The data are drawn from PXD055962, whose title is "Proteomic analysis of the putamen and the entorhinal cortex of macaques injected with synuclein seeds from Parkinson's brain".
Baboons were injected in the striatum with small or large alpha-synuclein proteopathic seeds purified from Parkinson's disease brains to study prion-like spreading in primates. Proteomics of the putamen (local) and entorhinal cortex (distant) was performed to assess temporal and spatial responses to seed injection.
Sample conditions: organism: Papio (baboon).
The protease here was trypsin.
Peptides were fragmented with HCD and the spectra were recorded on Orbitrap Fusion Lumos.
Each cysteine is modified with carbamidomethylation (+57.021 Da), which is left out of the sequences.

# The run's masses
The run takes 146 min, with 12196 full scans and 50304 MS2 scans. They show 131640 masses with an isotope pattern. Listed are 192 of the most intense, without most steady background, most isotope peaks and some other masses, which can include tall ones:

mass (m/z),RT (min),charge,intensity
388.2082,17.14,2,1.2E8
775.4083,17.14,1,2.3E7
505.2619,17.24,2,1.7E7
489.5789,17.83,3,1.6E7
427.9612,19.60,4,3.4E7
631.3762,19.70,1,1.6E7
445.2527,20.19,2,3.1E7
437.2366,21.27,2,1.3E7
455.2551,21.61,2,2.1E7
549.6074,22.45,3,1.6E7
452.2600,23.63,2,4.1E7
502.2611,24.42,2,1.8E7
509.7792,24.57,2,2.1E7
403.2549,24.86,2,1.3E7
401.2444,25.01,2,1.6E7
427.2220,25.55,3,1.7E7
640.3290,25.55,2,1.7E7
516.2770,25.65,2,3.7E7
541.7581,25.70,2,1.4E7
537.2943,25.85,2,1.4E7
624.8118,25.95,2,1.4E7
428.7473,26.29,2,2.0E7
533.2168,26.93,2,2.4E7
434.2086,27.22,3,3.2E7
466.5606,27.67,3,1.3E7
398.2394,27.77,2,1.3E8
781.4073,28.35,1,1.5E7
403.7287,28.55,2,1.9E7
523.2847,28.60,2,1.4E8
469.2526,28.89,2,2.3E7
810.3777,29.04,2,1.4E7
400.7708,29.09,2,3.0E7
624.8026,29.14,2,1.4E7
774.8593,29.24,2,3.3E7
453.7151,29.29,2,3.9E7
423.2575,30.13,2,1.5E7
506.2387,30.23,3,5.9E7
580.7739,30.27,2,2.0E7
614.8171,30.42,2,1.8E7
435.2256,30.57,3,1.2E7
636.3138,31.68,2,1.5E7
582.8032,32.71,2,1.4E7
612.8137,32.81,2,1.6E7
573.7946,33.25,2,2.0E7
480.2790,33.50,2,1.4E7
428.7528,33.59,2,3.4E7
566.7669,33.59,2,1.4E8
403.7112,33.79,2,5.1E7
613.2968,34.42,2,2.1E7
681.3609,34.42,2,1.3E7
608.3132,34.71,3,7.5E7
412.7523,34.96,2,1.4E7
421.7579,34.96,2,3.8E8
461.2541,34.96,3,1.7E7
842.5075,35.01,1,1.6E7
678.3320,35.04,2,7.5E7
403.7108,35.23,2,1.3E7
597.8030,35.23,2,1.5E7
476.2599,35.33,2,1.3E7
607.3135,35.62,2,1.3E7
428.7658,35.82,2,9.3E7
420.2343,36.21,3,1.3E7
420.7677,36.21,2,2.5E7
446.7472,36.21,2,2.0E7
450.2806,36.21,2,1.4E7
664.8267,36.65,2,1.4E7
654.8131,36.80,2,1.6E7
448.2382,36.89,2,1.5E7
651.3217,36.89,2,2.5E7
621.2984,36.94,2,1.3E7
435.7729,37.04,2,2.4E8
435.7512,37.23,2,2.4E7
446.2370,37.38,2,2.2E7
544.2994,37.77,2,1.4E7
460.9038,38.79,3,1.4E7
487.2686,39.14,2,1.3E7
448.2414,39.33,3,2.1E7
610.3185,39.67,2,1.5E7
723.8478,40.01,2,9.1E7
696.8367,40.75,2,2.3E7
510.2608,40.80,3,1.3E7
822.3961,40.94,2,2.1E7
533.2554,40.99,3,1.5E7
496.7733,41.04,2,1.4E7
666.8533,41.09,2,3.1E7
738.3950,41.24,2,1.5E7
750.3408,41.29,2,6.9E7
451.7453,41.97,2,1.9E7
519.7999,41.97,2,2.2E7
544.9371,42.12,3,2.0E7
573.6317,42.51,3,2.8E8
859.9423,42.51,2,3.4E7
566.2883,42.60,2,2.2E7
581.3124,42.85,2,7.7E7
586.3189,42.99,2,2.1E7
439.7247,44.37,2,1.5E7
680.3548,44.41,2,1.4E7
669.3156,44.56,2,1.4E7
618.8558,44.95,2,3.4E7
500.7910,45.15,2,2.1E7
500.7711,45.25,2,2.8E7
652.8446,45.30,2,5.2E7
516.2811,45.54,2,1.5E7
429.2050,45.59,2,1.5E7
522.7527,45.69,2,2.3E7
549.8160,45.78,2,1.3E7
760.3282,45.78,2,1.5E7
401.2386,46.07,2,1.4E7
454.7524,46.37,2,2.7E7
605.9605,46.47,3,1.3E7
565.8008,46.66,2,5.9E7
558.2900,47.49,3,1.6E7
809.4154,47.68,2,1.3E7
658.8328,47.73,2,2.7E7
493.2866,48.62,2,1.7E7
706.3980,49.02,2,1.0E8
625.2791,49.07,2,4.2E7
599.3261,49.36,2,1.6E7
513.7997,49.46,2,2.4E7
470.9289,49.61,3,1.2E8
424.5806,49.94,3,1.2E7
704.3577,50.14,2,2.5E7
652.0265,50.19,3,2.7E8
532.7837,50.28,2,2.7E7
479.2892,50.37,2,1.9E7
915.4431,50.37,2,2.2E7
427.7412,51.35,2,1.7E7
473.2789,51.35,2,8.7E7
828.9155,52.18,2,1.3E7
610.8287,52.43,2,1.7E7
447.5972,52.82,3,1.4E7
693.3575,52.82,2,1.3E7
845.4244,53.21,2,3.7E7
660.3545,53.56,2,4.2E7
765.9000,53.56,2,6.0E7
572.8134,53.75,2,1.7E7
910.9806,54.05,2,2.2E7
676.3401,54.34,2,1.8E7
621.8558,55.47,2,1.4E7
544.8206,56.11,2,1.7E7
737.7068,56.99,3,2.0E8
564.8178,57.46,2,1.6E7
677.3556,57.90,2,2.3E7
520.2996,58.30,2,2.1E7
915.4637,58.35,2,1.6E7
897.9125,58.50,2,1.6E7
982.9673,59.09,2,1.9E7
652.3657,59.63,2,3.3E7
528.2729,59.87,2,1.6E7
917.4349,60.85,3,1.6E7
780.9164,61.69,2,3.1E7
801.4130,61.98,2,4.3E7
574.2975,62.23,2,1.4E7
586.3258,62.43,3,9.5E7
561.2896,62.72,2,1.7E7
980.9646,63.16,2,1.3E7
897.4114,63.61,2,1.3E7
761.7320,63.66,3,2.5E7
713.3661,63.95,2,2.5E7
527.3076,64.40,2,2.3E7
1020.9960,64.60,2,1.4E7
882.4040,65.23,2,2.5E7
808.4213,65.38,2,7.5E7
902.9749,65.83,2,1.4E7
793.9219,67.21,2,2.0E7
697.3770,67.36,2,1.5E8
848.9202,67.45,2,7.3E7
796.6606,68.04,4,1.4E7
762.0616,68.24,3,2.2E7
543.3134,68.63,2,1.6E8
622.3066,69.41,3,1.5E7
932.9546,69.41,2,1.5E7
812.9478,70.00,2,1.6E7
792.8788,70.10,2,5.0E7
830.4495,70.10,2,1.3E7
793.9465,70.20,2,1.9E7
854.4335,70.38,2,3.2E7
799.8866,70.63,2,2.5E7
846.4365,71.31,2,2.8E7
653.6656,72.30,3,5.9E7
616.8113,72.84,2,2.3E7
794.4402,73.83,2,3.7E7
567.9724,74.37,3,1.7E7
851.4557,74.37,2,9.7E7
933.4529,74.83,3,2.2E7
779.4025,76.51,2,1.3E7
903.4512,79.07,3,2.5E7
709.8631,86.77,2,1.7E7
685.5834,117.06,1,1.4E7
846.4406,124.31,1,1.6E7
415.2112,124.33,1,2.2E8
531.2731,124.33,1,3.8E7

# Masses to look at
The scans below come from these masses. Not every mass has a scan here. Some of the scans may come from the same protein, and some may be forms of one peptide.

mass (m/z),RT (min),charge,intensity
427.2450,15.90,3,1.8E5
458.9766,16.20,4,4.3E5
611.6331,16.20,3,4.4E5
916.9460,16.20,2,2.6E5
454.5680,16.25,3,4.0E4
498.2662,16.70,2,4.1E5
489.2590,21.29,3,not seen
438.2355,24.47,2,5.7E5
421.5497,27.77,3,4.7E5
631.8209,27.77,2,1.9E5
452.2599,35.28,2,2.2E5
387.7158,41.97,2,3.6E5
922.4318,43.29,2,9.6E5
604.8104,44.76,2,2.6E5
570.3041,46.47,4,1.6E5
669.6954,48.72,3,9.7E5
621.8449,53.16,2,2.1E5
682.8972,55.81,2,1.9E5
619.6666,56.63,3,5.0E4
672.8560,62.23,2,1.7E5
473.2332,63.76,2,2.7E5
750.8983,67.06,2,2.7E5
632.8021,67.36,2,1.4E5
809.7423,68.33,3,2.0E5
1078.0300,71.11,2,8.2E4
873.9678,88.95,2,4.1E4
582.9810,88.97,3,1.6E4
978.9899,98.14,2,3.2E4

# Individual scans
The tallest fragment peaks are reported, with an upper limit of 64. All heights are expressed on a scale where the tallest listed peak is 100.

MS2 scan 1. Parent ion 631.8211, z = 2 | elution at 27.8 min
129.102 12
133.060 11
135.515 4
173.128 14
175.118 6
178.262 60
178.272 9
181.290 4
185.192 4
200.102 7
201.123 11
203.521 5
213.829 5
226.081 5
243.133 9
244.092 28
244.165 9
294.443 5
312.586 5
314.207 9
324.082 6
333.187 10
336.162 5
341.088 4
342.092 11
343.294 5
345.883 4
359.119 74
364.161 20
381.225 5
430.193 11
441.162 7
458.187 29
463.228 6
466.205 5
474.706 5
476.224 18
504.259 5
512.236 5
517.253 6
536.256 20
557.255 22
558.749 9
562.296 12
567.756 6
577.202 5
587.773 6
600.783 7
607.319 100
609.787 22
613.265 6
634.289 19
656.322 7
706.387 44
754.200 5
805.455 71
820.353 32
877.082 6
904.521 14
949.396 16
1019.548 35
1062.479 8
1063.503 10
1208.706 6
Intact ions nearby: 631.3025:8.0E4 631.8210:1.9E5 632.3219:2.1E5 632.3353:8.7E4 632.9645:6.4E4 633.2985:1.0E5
Fragment matches:
  244.165 y2 +PK
  381.225 y3 +H
  607.319 y5 +PE
  706.387 y6 +V
  805.455 y7 +V
  904.521 y8 +V
  1019.548 y9 +D
  244.092 b2 +DQ
  359.119 b3 +D
  458.187 b4 +V
  557.255 b5 +V
  656.322 b6 +V
  129.102 y1-18
  226.081 b2-18
  342.092 b3-17
  441.162 b4-17
  430.193 a4
  364.161 PEH internal
  463.228 VPEH internal
Hits:
  DQDVVVPEHPK | 99%
Probably mixed in: SLLEGEGSSGGGGR/2 at m/z 631.80, with y1 175.118, b2 201.123, b3 314.207, y8 634.289, y10 820.353, y11 949.396, y12 1062.479

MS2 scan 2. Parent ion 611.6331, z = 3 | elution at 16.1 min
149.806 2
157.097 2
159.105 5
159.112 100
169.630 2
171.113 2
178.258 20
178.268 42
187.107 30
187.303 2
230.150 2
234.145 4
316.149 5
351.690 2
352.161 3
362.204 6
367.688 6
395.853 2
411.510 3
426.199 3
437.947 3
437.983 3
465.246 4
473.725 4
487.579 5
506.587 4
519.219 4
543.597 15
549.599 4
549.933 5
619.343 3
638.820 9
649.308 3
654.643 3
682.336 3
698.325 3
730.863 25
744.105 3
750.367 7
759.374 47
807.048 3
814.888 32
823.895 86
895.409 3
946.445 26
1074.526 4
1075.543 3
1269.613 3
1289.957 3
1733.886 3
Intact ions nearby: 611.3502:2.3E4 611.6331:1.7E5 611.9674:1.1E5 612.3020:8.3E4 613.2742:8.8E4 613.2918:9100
Fragment matches:
  234.145 y2 +SK
  362.204 y3 +Q
  619.343 y5 +KE
  367.688 y6^2 +D
  946.445 y8 +PD
  473.725 y8^2
  638.820 y11^2 +TTK
  682.336 y12^2 +S
  730.863 y13^2 +P
  759.374 y14^2 +G
  506.587 y14^3
  823.895 y15^2 +E
  549.599 y15^3
  187.107 b2 +SV
  316.149 b3 +E
  750.367 y14-18^2
  814.888 y15-18^2
  159.112 a2
  230.150 TK internal
  549.933 y15^3+i
Hits:
  SVEGPSTTKPDDKEQSK | 99%

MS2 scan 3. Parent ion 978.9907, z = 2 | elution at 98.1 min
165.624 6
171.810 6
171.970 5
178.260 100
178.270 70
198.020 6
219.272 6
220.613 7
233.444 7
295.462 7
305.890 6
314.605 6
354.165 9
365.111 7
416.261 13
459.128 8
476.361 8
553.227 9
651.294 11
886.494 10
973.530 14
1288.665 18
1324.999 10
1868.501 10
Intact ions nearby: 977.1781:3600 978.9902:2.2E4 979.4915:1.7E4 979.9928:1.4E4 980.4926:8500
Fragment matches:
  416.261 y3 +QLR
  886.494 y7
  973.530 y8 +S
  1288.665 y11 +DSL
  354.165 b3 +(-17.03)-QLE
  651.294 b6-18
Hits:
  (-17.03)-QLEESVDSLSEELVQLR | 90%

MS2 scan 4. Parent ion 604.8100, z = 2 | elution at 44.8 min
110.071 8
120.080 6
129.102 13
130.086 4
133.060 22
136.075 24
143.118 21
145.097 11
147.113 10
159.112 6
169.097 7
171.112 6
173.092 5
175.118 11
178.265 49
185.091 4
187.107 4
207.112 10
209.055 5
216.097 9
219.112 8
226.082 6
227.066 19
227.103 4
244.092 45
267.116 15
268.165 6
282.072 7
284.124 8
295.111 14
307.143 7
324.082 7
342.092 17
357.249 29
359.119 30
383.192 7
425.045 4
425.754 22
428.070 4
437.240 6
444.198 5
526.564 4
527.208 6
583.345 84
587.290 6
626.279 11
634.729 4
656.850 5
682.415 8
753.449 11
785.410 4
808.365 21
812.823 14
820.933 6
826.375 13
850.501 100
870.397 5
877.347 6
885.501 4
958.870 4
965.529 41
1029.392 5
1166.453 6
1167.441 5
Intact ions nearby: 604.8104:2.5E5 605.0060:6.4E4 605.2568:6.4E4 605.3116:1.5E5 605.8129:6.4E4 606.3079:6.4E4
Fragment matches:
  147.113 y1 +K
  357.249 y3 +PL
  583.345 y5 +PE
  682.415 y6 +V
  753.449 y7 +A
  850.501 y8 +P
  425.754 y8^2
  965.529 y9 +D
  244.092 b2 +DQ
  359.119 b3 +D
  527.208 b5 +PA
  626.279 b6 +V
  129.102 y1-18
  130.086 y1-17
  226.082 b2-18
  227.066 b2-17
  342.092 b3-17
  216.097 a2
  143.118 AV-28 internal
  169.097 PA internal
  171.112 AV internal
  227.103 PE internal
  268.165 PAV internal
  284.124 DPA internal
  383.192 DPAV internal
  437.240 PEPL internal
Hits:
  DQDPAVPEPLK | 99%

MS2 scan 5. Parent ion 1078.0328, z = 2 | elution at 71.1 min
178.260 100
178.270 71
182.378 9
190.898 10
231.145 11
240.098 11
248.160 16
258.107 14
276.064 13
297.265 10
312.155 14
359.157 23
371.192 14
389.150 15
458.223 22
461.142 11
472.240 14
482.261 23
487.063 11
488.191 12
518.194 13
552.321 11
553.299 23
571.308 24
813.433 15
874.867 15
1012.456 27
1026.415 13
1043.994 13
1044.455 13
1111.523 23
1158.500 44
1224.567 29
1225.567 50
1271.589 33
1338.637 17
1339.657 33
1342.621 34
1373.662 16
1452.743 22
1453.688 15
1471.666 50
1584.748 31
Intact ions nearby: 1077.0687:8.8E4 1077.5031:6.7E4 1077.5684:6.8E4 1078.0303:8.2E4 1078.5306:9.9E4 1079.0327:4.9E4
Fragment matches:
  248.160 y2 +TK
  482.261 y4 +AY
  1044.455 y9
  1158.500 y10 +N
  1271.589 y11 +I
  1342.621 y12 +A
  1471.666 y13 +E
  1584.748 y14 +I
  458.223 b4
  571.308 b5 +L
  813.433 b7 +IE
  312.155 b3-18
  553.299 b5-18
  359.157 TEQ internal
  371.192 EQL internal
  472.240 TEQL internal
Hits:
  VTEQLIEAINNGDFEAYTK | 99%

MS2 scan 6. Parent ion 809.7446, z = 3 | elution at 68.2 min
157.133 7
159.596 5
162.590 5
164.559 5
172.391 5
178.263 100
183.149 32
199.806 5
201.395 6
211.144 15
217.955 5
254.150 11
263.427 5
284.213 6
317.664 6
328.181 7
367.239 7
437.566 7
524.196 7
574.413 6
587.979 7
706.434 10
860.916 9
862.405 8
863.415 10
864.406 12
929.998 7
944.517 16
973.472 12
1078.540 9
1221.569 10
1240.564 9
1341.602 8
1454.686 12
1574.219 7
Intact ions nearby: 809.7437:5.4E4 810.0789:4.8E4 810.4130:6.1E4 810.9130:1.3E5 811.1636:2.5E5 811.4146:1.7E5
Fragment matches:
  1240.564 y9
  1341.602 y10 +T
  1454.686 y11 +L
  973.472 y16^2
  1078.540 y18^2 +PI
  254.150 b3-18
Hits:
  ATVPIYATGVLTCYIQEEDRK | 90%

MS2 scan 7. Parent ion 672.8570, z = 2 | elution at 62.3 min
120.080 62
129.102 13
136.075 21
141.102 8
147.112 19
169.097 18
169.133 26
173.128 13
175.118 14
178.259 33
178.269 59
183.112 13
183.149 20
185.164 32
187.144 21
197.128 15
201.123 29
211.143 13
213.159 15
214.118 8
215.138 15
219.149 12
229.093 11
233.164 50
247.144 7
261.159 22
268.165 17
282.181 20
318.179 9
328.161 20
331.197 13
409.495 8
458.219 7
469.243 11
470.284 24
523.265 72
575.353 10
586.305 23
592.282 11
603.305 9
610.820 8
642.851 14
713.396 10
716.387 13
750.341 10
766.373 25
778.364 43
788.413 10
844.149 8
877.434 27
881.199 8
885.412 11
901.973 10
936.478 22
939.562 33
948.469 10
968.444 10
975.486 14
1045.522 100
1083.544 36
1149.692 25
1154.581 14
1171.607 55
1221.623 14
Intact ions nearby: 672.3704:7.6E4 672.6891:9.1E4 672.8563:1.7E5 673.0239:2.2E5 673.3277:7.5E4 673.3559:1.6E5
Fragment matches:
  175.118 y1 +R
  592.282 y5
  778.364 y6 +W
  877.434 y7 +V
  948.469 y8 +A
  1045.522 y9 +P
  523.265 y9^2
  201.123 b2 +IS
  183.112 b2-18
  282.181 b3-18
  173.128 a2
  268.165 VPA internal
Hits:
  ISVPAVWCTVGR | 99%

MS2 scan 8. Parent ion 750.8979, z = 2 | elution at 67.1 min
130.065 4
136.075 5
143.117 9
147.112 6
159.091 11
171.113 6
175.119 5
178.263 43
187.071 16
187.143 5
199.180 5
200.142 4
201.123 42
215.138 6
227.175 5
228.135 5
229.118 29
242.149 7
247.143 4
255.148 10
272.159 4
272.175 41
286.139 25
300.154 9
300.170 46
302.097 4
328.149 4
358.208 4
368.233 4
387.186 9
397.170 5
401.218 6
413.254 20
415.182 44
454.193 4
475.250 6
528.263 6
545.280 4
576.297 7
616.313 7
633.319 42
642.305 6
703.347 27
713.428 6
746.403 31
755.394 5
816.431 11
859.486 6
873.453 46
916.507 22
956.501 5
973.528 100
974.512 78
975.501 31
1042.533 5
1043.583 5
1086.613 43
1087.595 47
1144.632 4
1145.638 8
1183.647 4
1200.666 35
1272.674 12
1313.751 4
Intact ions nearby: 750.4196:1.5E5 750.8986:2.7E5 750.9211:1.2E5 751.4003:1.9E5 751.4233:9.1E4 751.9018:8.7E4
Fragment matches:
  147.112 y1 +K
  475.250 y4 +NDV
  576.297 y5 +T
  633.319 y6 +G
  746.403 y7 +I
  859.486 y8 +I
  916.507 y9 +G
  973.528 y10 +G
  1086.613 y11 +I
  1272.674 y13 +GE
  229.118 b2 +DL
  286.139 b3 +G
  415.182 b4 +E
  528.263 b5 +I
  642.305 b7 +GG
  755.394 b8 +I
  956.501 y10-17
  397.170 b4-18
  201.123 a2
  387.186 a4
  143.117 LG-28 internal
  171.113 LG internal
  187.071 GE internal
  199.180 II-28 internal
  227.175 II internal
  228.135 IGG internal
  272.159 IGT internal
  300.154 LGE internal
Hits:
  DLGEIGGIIGTNDVK | 99%
Probably mixed in: WLLLTGISAQQNR/2 at m/z 750.42, with y1 175.119, b2 300.170, b3 413.254, y4 545.280, y5 616.313, y6 703.347, y7 816.431, y8 873.453, y11 1200.666, y12 1313.751

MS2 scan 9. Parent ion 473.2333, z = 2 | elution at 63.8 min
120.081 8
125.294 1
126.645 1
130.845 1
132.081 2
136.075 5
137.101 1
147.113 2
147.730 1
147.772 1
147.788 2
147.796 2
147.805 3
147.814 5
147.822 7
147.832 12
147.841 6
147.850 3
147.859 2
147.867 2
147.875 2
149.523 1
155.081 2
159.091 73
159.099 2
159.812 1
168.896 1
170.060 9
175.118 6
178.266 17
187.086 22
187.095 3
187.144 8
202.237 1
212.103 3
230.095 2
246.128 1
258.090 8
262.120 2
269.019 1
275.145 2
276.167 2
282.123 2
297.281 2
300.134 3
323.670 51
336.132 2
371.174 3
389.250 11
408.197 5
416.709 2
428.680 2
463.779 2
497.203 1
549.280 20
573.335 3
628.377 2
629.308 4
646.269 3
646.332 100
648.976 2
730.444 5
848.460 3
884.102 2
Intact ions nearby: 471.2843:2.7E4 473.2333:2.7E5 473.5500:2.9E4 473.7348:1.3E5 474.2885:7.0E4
Fragment matches:
  175.118 y1 +R
  276.167 y2 +T
  389.250 y3 +I
  549.280 y4 +C
  275.145 y4^2
  646.332 y5 +P
  323.670 y5^2
  416.709 y6^2 +W
  300.134 b2 +(+42.01)-AW
  629.308 y5-17
  408.197 y6-17^2
  282.123 b2-18
  230.095 PC-28 internal
  258.090 PC internal
  371.174 PCI internal
  159.091 immonium W
Hits:
  (+42.01)-AWPCITR | 99%

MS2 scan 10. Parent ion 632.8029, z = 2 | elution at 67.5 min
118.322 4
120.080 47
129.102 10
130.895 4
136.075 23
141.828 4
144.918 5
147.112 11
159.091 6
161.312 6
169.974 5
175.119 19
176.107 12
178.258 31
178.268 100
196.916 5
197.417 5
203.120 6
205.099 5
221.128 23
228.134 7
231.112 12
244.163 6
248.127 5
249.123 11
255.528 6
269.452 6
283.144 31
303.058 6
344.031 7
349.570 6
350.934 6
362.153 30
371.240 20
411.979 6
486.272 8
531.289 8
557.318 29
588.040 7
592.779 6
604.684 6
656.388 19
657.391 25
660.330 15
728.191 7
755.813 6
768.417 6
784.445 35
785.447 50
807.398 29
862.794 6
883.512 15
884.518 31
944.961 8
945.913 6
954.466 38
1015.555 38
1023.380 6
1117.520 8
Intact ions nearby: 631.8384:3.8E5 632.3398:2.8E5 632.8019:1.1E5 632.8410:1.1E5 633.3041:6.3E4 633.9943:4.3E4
Fragment matches:
  175.119 y1 +R
  531.289 y4 +DQL
  660.330 y5 +E
  807.398 y6 +F
  954.466 y7 +F
  1117.520 y8 +Y
  283.144 a2
  120.080 immonium F
  136.075 immonium Y
Hits:
  FYFFEDQLR | 99%
Probably mixed in: FTMVQVWPVR/2 at m/z 631.84, with b2 249.123, y3 371.240, y4 557.318, y5 656.388, y6 784.445, y7 883.512

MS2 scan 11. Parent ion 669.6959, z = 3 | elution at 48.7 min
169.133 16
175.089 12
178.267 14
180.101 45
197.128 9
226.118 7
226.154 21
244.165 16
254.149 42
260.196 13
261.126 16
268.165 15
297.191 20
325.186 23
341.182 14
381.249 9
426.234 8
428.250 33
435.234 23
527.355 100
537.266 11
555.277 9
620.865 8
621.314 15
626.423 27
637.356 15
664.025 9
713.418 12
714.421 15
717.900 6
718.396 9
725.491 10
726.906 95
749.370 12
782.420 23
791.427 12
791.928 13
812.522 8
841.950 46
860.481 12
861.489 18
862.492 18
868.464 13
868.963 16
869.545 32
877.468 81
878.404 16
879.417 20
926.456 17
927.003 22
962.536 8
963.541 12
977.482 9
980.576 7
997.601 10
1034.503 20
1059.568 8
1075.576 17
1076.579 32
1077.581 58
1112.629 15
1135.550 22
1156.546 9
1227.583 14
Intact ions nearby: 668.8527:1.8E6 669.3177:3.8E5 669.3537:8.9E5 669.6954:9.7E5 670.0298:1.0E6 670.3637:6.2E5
Fragment matches:
  260.196 y2 +LK
  527.355 y5 +PGL
  626.423 y6 +V
  725.491 y7 +V
  812.522 y8 +S
  869.545 y9 +G
  997.601 y10 +Q
  1112.629 y11 +D
  620.865 y12^2 +K
  726.906 y14^2 +PD
  791.427 y15^2 +E
  841.950 y16^2 +T
  877.468 y17^2 +A
  927.003 y18^2 +V
  254.149 b3 +GPV
  325.186 b4 +A
  426.234 b5 +T
  555.277 b6 +E
  980.576 y10-17
  717.900 y14-18^2
  718.396 y14-17^2
  782.420 y15-18^2
  868.464 y17-18^2
  868.963 y17-17^2
  537.266 b6-18
  226.154 a3
  297.191 a4
  664.025 precursor-17^3
  169.133 PV-28 internal
  197.128 PV internal
  268.165 PVA internal
  341.182 PDK internal
  381.249 PGLL internal
  791.928 y15^2+i
Hits:
  GPVATEPDKDQGSVVPGLLK | 99%
Probably mixed in: AMTGVEQWPYR/2 at m/z 669.32, with y3 435.234, y4 621.314, y5 749.370, y7 977.482, y8 1034.503, y9 1135.550

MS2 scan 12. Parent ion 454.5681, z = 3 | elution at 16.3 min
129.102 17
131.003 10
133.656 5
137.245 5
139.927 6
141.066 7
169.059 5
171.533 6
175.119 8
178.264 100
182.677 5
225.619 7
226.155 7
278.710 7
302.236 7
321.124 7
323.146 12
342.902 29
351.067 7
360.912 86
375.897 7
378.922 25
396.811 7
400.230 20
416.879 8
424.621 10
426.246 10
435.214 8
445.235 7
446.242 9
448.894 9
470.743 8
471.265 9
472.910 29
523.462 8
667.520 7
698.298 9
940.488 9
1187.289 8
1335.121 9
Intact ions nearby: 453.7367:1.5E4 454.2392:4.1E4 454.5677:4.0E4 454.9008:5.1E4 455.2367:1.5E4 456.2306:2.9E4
Fragment matches:
  175.119 y1 +R
  400.230 y4 +GAP
  471.265 y5 +A
  940.488 y9
  470.743 y9^2
  323.146 b3 +ANH
  169.059 b2-17
  448.894 precursor-17^3
Hits:
  ANHVPKDEAGAPR | 90%

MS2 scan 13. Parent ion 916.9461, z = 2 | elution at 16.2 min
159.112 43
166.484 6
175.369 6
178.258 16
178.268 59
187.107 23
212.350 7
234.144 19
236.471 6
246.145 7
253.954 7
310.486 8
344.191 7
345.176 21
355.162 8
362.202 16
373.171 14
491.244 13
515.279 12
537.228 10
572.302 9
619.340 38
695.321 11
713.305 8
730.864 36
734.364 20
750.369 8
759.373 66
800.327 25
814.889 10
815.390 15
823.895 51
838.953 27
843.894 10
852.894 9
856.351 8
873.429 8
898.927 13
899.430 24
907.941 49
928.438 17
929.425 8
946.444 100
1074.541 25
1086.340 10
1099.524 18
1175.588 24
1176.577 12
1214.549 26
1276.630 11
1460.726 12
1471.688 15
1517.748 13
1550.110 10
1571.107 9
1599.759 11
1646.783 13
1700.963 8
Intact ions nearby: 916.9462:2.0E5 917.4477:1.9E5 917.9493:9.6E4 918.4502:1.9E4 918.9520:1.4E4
Same neutral mass as scan 2, in a different charge state and at about the same time. Shared peaks include that scan's b2, y2, y3, y5, y8, y13^2, y14^2 and y15^2.
Fragment matches:
  234.144 y2 +SK
  362.202 y3 +Q
  491.244 y4 +E
  619.340 y5 +K
  734.364 y6 +D
  946.444 y8 +PD
  1074.541 y9 +K
  1175.588 y10 +T
  1276.630 y11 +T
  1460.726 y13 +PS
  730.864 y13^2
  1517.748 y14 +G
  759.373 y14^2
  1646.783 y15 +E
  823.895 y15^2
  873.429 y16^2 +V
  187.107 b2 +SV
  373.171 b4 +EG
  1099.524 b11
  1214.549 b12 +D
  1471.688 b14 +KE
  1599.759 b15 +Q
  843.894 b16^2 +S
  344.191 y3-18
  345.176 y3-17
  928.438 y8-18
  929.425 y8-17
  750.369 y14-18^2
  814.889 y15-18^2
  815.390 y15-17^2
  355.162 b4-18
  159.112 a2
  907.941 precursor-18^2
  515.279 PSTTK internal
  713.305 PDDKEQ internal
Hits:
  SVEGPSTTKPDDKEQSK | 99%

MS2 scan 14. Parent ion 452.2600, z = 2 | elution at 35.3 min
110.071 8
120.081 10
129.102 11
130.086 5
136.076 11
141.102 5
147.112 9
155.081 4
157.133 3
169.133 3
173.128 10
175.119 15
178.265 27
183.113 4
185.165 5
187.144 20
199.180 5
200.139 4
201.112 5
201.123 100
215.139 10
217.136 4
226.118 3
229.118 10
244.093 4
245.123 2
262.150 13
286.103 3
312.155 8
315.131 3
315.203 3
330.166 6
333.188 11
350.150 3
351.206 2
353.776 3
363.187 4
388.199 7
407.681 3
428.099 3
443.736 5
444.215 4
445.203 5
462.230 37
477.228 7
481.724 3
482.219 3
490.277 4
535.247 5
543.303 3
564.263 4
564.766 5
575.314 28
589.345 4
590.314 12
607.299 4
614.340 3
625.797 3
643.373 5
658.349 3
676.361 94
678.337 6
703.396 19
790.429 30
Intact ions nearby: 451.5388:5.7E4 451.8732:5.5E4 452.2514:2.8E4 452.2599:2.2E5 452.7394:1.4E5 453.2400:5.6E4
Fragment matches:
  147.112 y1 +K
  363.187 y3 +SE
  477.228 y4 +N
  590.314 y5 +L
  703.396 y6 +L
  790.429 y7 +S
  201.123 b2 +IS
  129.102 y1-18
  130.086 y1-17
  183.113 b2-18
  173.128 a2
Hits:
  ISLLNSEK | 99%
Probably mixed in: DITLEASR/2 at m/z 452.74, with y1 175.119, b2 229.118, y2 262.150, b3 330.166, y3 333.188, y4 462.230, y5 575.314, y6 676.361

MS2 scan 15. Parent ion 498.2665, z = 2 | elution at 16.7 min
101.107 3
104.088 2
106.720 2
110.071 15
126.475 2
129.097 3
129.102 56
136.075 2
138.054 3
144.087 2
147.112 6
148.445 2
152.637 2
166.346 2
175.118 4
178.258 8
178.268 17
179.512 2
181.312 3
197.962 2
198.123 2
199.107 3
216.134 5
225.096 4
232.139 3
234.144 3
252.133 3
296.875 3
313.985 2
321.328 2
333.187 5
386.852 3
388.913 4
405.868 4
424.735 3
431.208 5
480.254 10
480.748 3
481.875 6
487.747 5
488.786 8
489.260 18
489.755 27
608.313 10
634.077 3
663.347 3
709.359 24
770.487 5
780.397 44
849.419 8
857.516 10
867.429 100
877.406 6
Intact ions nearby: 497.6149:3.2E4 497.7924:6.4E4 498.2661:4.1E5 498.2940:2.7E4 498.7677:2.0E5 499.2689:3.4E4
Fragment matches:
  175.118 y1 +R
  232.139 y2 +G
  333.187 y3 +T
  480.254 y4 +F
  608.313 y5 +Q
  709.359 y6 +T
  780.397 y7 +A
  867.429 y8 +S
  216.134 b2 +KS
  663.347 b6
  849.419 y8-18
  198.123 b2-18
  199.107 b2-17
  101.107 a1
  489.260 precursor-18^2
  489.755 precursor-17^2
Hits:
  KSATQFTGR | 99%

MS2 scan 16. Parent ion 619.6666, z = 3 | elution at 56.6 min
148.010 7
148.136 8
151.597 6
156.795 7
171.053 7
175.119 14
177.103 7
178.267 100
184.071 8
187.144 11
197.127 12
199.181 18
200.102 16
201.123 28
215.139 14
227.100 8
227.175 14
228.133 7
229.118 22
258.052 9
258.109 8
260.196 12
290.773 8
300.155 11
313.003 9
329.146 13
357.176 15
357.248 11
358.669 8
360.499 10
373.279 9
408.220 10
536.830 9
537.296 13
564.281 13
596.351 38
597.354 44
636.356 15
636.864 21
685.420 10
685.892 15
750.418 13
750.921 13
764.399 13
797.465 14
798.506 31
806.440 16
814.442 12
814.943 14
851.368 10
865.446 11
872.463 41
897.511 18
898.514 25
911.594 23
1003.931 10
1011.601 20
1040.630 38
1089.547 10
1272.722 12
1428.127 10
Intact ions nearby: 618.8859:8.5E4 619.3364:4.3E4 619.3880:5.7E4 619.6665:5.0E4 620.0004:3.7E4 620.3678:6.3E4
Fragment matches:
  260.196 y2 +LK
  373.279 y3 +L
  187.144 y3^2
  1272.722 y11
  636.864 y11^2
  750.921 y13^2 +EV
  814.943 y14^2 +Q
  872.463 y15^2 +D
  229.118 b2 +LD
  357.176 b3 +Q
  564.281 b10^2
  806.440 y14-17^2
  201.123 a2
  300.155 EVA internal
Hits:
  LDQEVAEVDKN(+0.98)IELLK | 35%
  LDQ(+0.98)EVAEVDKNIELLK | 5%
Too few site-determining ions to place the modification firmly.

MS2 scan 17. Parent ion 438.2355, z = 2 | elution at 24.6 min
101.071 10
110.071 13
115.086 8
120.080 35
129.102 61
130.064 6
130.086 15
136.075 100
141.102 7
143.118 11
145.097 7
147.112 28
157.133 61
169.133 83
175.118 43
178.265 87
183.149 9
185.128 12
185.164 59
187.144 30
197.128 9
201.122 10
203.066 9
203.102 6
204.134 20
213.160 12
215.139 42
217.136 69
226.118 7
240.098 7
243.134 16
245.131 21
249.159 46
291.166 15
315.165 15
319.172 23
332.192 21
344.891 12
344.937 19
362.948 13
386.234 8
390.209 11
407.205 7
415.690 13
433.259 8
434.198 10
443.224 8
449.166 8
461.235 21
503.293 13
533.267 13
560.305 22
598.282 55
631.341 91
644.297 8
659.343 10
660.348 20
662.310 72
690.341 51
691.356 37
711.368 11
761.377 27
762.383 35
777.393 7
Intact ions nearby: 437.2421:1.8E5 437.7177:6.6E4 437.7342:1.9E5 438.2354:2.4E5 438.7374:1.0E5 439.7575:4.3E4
Fragment matches:
  147.112 y1 +K
  204.134 y2 +G
  332.192 y3 +Q
  461.235 y4 +E
  560.305 y5 +V
  631.341 y6 +A
  762.383 y7 +M
  245.131 b2 +LM
  129.102 y1-18
  130.086 y1-17
  315.165 y3-17
  443.224 y4-18
  217.136 a2
  101.071 immonium Q
Hits:
  LMAVEQGK | 99%

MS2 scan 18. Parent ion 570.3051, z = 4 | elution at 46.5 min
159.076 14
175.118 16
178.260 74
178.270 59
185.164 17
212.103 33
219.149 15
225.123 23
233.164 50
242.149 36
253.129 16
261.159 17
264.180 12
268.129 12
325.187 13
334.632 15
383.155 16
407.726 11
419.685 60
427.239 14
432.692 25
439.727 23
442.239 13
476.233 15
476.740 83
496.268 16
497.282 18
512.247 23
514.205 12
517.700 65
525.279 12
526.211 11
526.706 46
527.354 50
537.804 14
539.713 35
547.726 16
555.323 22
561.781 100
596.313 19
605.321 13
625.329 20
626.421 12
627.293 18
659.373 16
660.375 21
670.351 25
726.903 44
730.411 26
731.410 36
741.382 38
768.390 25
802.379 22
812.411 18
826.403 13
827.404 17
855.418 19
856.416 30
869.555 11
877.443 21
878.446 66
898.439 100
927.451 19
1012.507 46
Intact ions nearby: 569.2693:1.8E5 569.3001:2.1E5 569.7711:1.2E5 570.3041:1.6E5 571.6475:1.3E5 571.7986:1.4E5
Compared with scan 11, this peptide measures about 271.13 Da heavier. The peaks in common include scan 11's y5, y6 and y14^2. Shifted by that mass: that scan's b3 to 525.279 (b5 here), b4 to 596.313 (b6 here), b6 to 826.403 (b8 here).
Fragment matches:
  527.354 y5
  264.180 y5^2
  626.421 y6 +V
  726.903 y14^2
  525.279 b5
  596.313 b6 +A
  826.403 b8 +TE
  497.282 a5
Hits:
  N(+0.98)RGPVATEPDKDQGSVVPGLLK | 85%

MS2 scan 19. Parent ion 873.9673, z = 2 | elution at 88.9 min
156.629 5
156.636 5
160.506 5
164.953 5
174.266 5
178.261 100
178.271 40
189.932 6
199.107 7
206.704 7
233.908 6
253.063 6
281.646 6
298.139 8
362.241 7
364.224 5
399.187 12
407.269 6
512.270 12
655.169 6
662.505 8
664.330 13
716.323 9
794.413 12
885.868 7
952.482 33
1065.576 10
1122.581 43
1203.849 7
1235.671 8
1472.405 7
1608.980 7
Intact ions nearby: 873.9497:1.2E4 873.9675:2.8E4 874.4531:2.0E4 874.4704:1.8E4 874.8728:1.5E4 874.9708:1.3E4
Fragment matches:
  407.269 y3 +FLK
  1122.581 y10
  1235.671 y11 +L
  199.107 b2 +TP
  399.187 b4 +EA
  512.270 b5 +L
  298.139 PEA internal
Hits:
  TPEALLPFAEAEAFLK | 90%

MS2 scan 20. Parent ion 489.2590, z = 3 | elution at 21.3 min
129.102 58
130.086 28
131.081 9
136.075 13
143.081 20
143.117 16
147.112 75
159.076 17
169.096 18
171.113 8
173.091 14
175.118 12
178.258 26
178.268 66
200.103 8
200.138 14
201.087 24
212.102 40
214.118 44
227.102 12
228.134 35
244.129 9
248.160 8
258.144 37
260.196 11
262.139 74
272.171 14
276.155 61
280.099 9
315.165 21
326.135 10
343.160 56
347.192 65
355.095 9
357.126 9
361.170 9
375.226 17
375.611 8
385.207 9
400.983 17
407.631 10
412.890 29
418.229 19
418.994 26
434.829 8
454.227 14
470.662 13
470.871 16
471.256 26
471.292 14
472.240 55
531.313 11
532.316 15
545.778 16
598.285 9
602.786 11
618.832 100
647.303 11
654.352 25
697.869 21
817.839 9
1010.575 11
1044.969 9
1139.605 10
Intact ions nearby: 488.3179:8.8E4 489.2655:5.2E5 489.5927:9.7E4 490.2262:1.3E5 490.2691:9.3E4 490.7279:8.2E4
Fragment matches:
  147.112 y1 +K
  260.196 y2 +L
  1139.605 y9
  618.832 y10^2 +P
  412.890 y10^3
  654.352 y11^2 +A
  697.869 y12^2 +S
  159.076 b2 +AS
  129.102 y1-18
  130.086 y1-17
  212.102 b3-18
  131.081 a2
Hits:
  ASAPEEQKHDLLK | 99%

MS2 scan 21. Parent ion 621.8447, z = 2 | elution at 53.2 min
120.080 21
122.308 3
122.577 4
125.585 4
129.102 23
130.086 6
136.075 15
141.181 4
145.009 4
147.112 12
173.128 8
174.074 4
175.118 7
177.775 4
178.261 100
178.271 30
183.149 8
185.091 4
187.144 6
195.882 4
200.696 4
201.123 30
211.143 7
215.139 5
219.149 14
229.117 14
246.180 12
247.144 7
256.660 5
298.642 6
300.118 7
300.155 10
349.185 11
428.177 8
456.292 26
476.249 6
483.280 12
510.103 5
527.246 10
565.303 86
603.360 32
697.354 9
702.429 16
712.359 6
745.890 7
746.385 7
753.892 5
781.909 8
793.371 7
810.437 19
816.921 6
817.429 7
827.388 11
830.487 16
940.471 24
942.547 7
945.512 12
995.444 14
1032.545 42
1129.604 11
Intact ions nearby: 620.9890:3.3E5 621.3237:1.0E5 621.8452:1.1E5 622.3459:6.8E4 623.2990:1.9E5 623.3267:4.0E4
Fragment matches:
  175.118 y1 +R
  456.292 y4 +PIA
  603.360 y5 +F
  702.429 y6 +V
  830.487 y7 +Q
  945.512 y8 +D
  1032.545 y9 +S
  1129.604 y10 +P
  565.303 y10^2
  211.143 b2 +IP
  183.149 a2
  300.118 PSD internal
  428.177 PSDQ internal
  527.246 PSDQV internal
  120.080 immonium F
Hits:
  IPSDQVFPIAR | 99%
Probably mixed in: DLKPENILLDEEGHIK/3 at m/z 621.67, with y1 147.112, b2 229.117, b6 697.354, y6 712.359, b7 810.437, y7 827.388, y8 940.471

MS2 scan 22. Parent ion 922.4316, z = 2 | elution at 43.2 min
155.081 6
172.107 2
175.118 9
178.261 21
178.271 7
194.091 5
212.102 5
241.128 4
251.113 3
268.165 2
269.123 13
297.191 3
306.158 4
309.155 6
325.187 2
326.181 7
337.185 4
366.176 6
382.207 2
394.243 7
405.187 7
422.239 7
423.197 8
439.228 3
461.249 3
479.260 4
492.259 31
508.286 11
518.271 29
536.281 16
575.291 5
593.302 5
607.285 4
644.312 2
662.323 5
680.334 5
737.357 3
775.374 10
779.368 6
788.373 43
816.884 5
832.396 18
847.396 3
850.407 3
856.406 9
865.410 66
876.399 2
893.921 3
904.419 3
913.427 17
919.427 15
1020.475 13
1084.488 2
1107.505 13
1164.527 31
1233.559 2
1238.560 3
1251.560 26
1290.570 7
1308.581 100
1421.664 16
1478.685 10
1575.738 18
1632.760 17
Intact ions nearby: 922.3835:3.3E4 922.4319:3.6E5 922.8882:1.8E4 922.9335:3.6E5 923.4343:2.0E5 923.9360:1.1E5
Fragment matches:
  175.118 y1 +R
  306.158 y2 +M
  492.259 y4 +SV
  607.285 y5 +D
  775.374 y7 +PA
  832.396 y8 +G
  919.427 y9 +S
  1020.475 y10 +T
  1107.505 y11 +S
  1164.527 y12 +G
  1251.560 y13 +S
  1308.581 y14 +G
  1421.664 y15 +L
  1478.685 y16 +G
  1575.738 y17 +P
  788.373 y17^2
  1632.760 y18 +G
  816.884 y18^2
  865.410 y19^2 +P
  893.921 y20^2 +G
  212.102 b3 +GGP
  269.123 b4 +G
  366.176 b5 +P
  423.197 b6 +G
  536.281 b7 +L
  593.302 b8 +G
  680.334 b9 +S
  737.357 b10 +G
  1233.559 y13-18
  1290.570 y14-18
  779.368 y17-18^2
  856.406 y19-18^2
  194.091 b3-18
  251.113 b4-18
  405.187 b6-18
  518.271 b7-18
  575.291 b8-18
  662.323 b9-18
  241.128 a4
  508.286 a7
  913.427 precursor-18^2
  155.081 GP internal
  268.165 PGL internal
  309.155 GPGP internal
  325.187 GPGL internal
  422.239 PGPGL internal
  479.260 PGPGLG internal
Hits:
  GGPGPGLGSGSTSGPADSVMR | 99%

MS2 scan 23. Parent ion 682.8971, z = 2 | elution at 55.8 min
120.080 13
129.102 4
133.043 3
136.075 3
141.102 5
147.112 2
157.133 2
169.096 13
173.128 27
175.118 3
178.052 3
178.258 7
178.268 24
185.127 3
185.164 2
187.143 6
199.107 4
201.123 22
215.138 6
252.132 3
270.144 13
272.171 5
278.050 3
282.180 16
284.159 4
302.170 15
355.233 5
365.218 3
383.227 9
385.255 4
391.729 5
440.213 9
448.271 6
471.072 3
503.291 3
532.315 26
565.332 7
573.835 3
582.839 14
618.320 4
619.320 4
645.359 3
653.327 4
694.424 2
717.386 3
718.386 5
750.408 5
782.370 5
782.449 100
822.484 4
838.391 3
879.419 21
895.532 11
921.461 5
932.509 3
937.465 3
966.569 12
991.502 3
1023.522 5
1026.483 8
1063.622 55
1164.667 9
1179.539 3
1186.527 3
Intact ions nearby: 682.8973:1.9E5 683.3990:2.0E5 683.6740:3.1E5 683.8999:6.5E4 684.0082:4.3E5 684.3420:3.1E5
Fragment matches:
  175.118 y1 +R
  272.171 y2 +P
  385.255 y3 +L
  782.449 y7
  391.729 y7^2
  895.532 y8 +L
  448.271 y8^2
  966.569 y9 +A
  1063.622 y10 +P
  532.315 y10^2
  1164.667 y11 +T
  582.839 y11^2
  201.123 b2 +TV
  302.170 b3 +T
  573.835 y11-18^2
  284.159 b3-18
  565.332 b6-18
  173.128 a2
  141.102 PA-28 internal
  157.133 AL-28 internal
  169.096 PA internal
  185.127 AL internal
  199.107 TP internal
  252.132 TPA-18 internal
  270.144 TPA internal
  282.180 PAL internal
  383.227 TPAL internal
Hits:
  TVTPALPSNVLPR | 99%
Probably mixed in: ITHSPLTICFPEYTGANK/3 at m/z 683.67, with y1 147.112, b2 215.138, y6 653.327, b7 750.408, y7 782.370, y8 879.419, b9 1023.522, y9 1026.483

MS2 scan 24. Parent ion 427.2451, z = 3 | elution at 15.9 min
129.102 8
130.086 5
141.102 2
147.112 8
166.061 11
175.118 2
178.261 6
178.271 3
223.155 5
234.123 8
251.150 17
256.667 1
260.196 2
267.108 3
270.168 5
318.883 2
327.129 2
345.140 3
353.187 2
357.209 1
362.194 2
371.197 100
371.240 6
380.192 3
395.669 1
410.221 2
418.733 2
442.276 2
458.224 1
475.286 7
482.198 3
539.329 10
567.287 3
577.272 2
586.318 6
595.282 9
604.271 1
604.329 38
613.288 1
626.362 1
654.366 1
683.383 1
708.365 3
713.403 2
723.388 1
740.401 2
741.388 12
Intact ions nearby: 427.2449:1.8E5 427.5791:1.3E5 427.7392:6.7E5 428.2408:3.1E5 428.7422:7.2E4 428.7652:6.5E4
Fragment matches:
  175.118 y1 +R
  371.240 y3 +PV
  442.276 y4 +A
  539.329 y5 +P
  270.168 y5^2
  626.362 y6 +S
  683.383 y7 +G
  740.401 y8 +G
  654.366 b7
  723.388 b8-18
  362.194 b8-18^2
Hits:
  RKPSAGGSPAPVR | 99%
Probably mixed in: IHETNLK/2 at m/z 427.74, with y1 147.112, b2 251.150, y2 260.196, b3 380.192, y4 475.286, b5 595.282, y5 604.329, b6 708.365, y6 741.388

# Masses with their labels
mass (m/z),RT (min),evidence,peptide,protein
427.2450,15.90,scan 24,RKPSAGGSPAPVR,MAP7D1
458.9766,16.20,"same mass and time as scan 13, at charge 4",SVEGPSTTKPDDKEQSK,MAP6
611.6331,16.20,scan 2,SVEGPSTTKPDDKEQSK,MAP6
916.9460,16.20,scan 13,SVEGPSTTKPDDKEQSK,MAP6
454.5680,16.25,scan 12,ANHVPKDEAGAPR,PPFIA3
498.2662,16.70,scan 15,KSATQFTGR,APOA1BP
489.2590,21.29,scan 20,ASAPEEQKHDLLK,PCLO
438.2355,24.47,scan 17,LMAVEQGK,NECAB2
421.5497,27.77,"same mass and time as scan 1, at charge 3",DQDVVVPEHPK,MAP6
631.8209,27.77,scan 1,DQDVVVPEHPK,MAP6
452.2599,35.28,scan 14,ISLLNSEK,RELCH
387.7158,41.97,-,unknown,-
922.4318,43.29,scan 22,GGPGPGLGSGSTSGPADSVMR,MAP6
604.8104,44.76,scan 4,DQDPAVPEPLK,MAP6
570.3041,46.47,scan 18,N(+0.98)RGPVATEPDKDQGSVVPGLLK,MAP6
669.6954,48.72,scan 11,GPVATEPDKDQGSVVPGLLK,MAP6
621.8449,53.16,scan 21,IPSDQVFPIAR,PCLO
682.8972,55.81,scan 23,TVTPALPSNVLPR,LNPK
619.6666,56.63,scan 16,LDQEVAEVDKN(+0.98)IELLK (only a guess),"TSG101, if the peptide is right"
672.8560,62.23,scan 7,ISVPAVWCTVGR,NECAB2
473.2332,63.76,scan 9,(+42.01)-AWPCITR,MAP6
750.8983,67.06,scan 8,DLGEIGGIIGTNDVK,KIF5C
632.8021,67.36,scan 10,FYFFEDQLR,OCIAD2
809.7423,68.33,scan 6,ATVPIYATGVLTCYIQEEDRK,RELCH
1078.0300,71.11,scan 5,VTEQLIEAINNGDFEAYTK,calcium/calmodulin-dependent protein kinase (A0A2I3LF88)
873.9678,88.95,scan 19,TPEALLPFAEAEAFLK,MAP7D1
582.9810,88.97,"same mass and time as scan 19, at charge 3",TPEALLPFAEAEAFLK,MAP7D1
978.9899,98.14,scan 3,(-17.03)-QLEESVDSLSEELVQLR,a variant or close relative of KIF5C

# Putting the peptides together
- Scans 1, 2, 4, 9, 11, 13, 18 and 22: 7 peptides of Microtubule associated protein 6 (MAP6, A0A8I5NZJ8, Papio anubis). These scans cover residues 2-8, 103-123, 413-429, 452-473, 661-671 and 749-759 of its 792 residues.
- Scans 3 and 8: 2 peptides of Kinesin-like protein (KIF5C, A0A2I3MTQ7, Papio anubis) or of its close relatives.
- Scans 6 and 14: 2 peptides of RAB11-binding protein RELCH (RELCH, A0A8I5N403, Papio anubis). These scans cover residues 366-373 and 913-933 of its 1224 residues.
- Scans 7 and 17: 2 peptides of N-terminal EF-hand calcium-binding protein 2 (NECAB2, A0A2I3LJM5, Papio anubis). These scans cover residues 227-234 and 374-385 of its 386 residues.
- Scans 19 and 24: 2 peptides of MAP7 domain containing 1 (MAP7D1, A0A2I3NEY7, Papio anubis). These scans cover residues 392-404 and 813-828 of its 841 residues.
- Scans 20 and 21: 2 peptides of Protein piccolo (PCLO, A0A8I5NH78, Papio anubis). These scans cover residues 1222-1234 and 2805-2815 of its 5171 residues.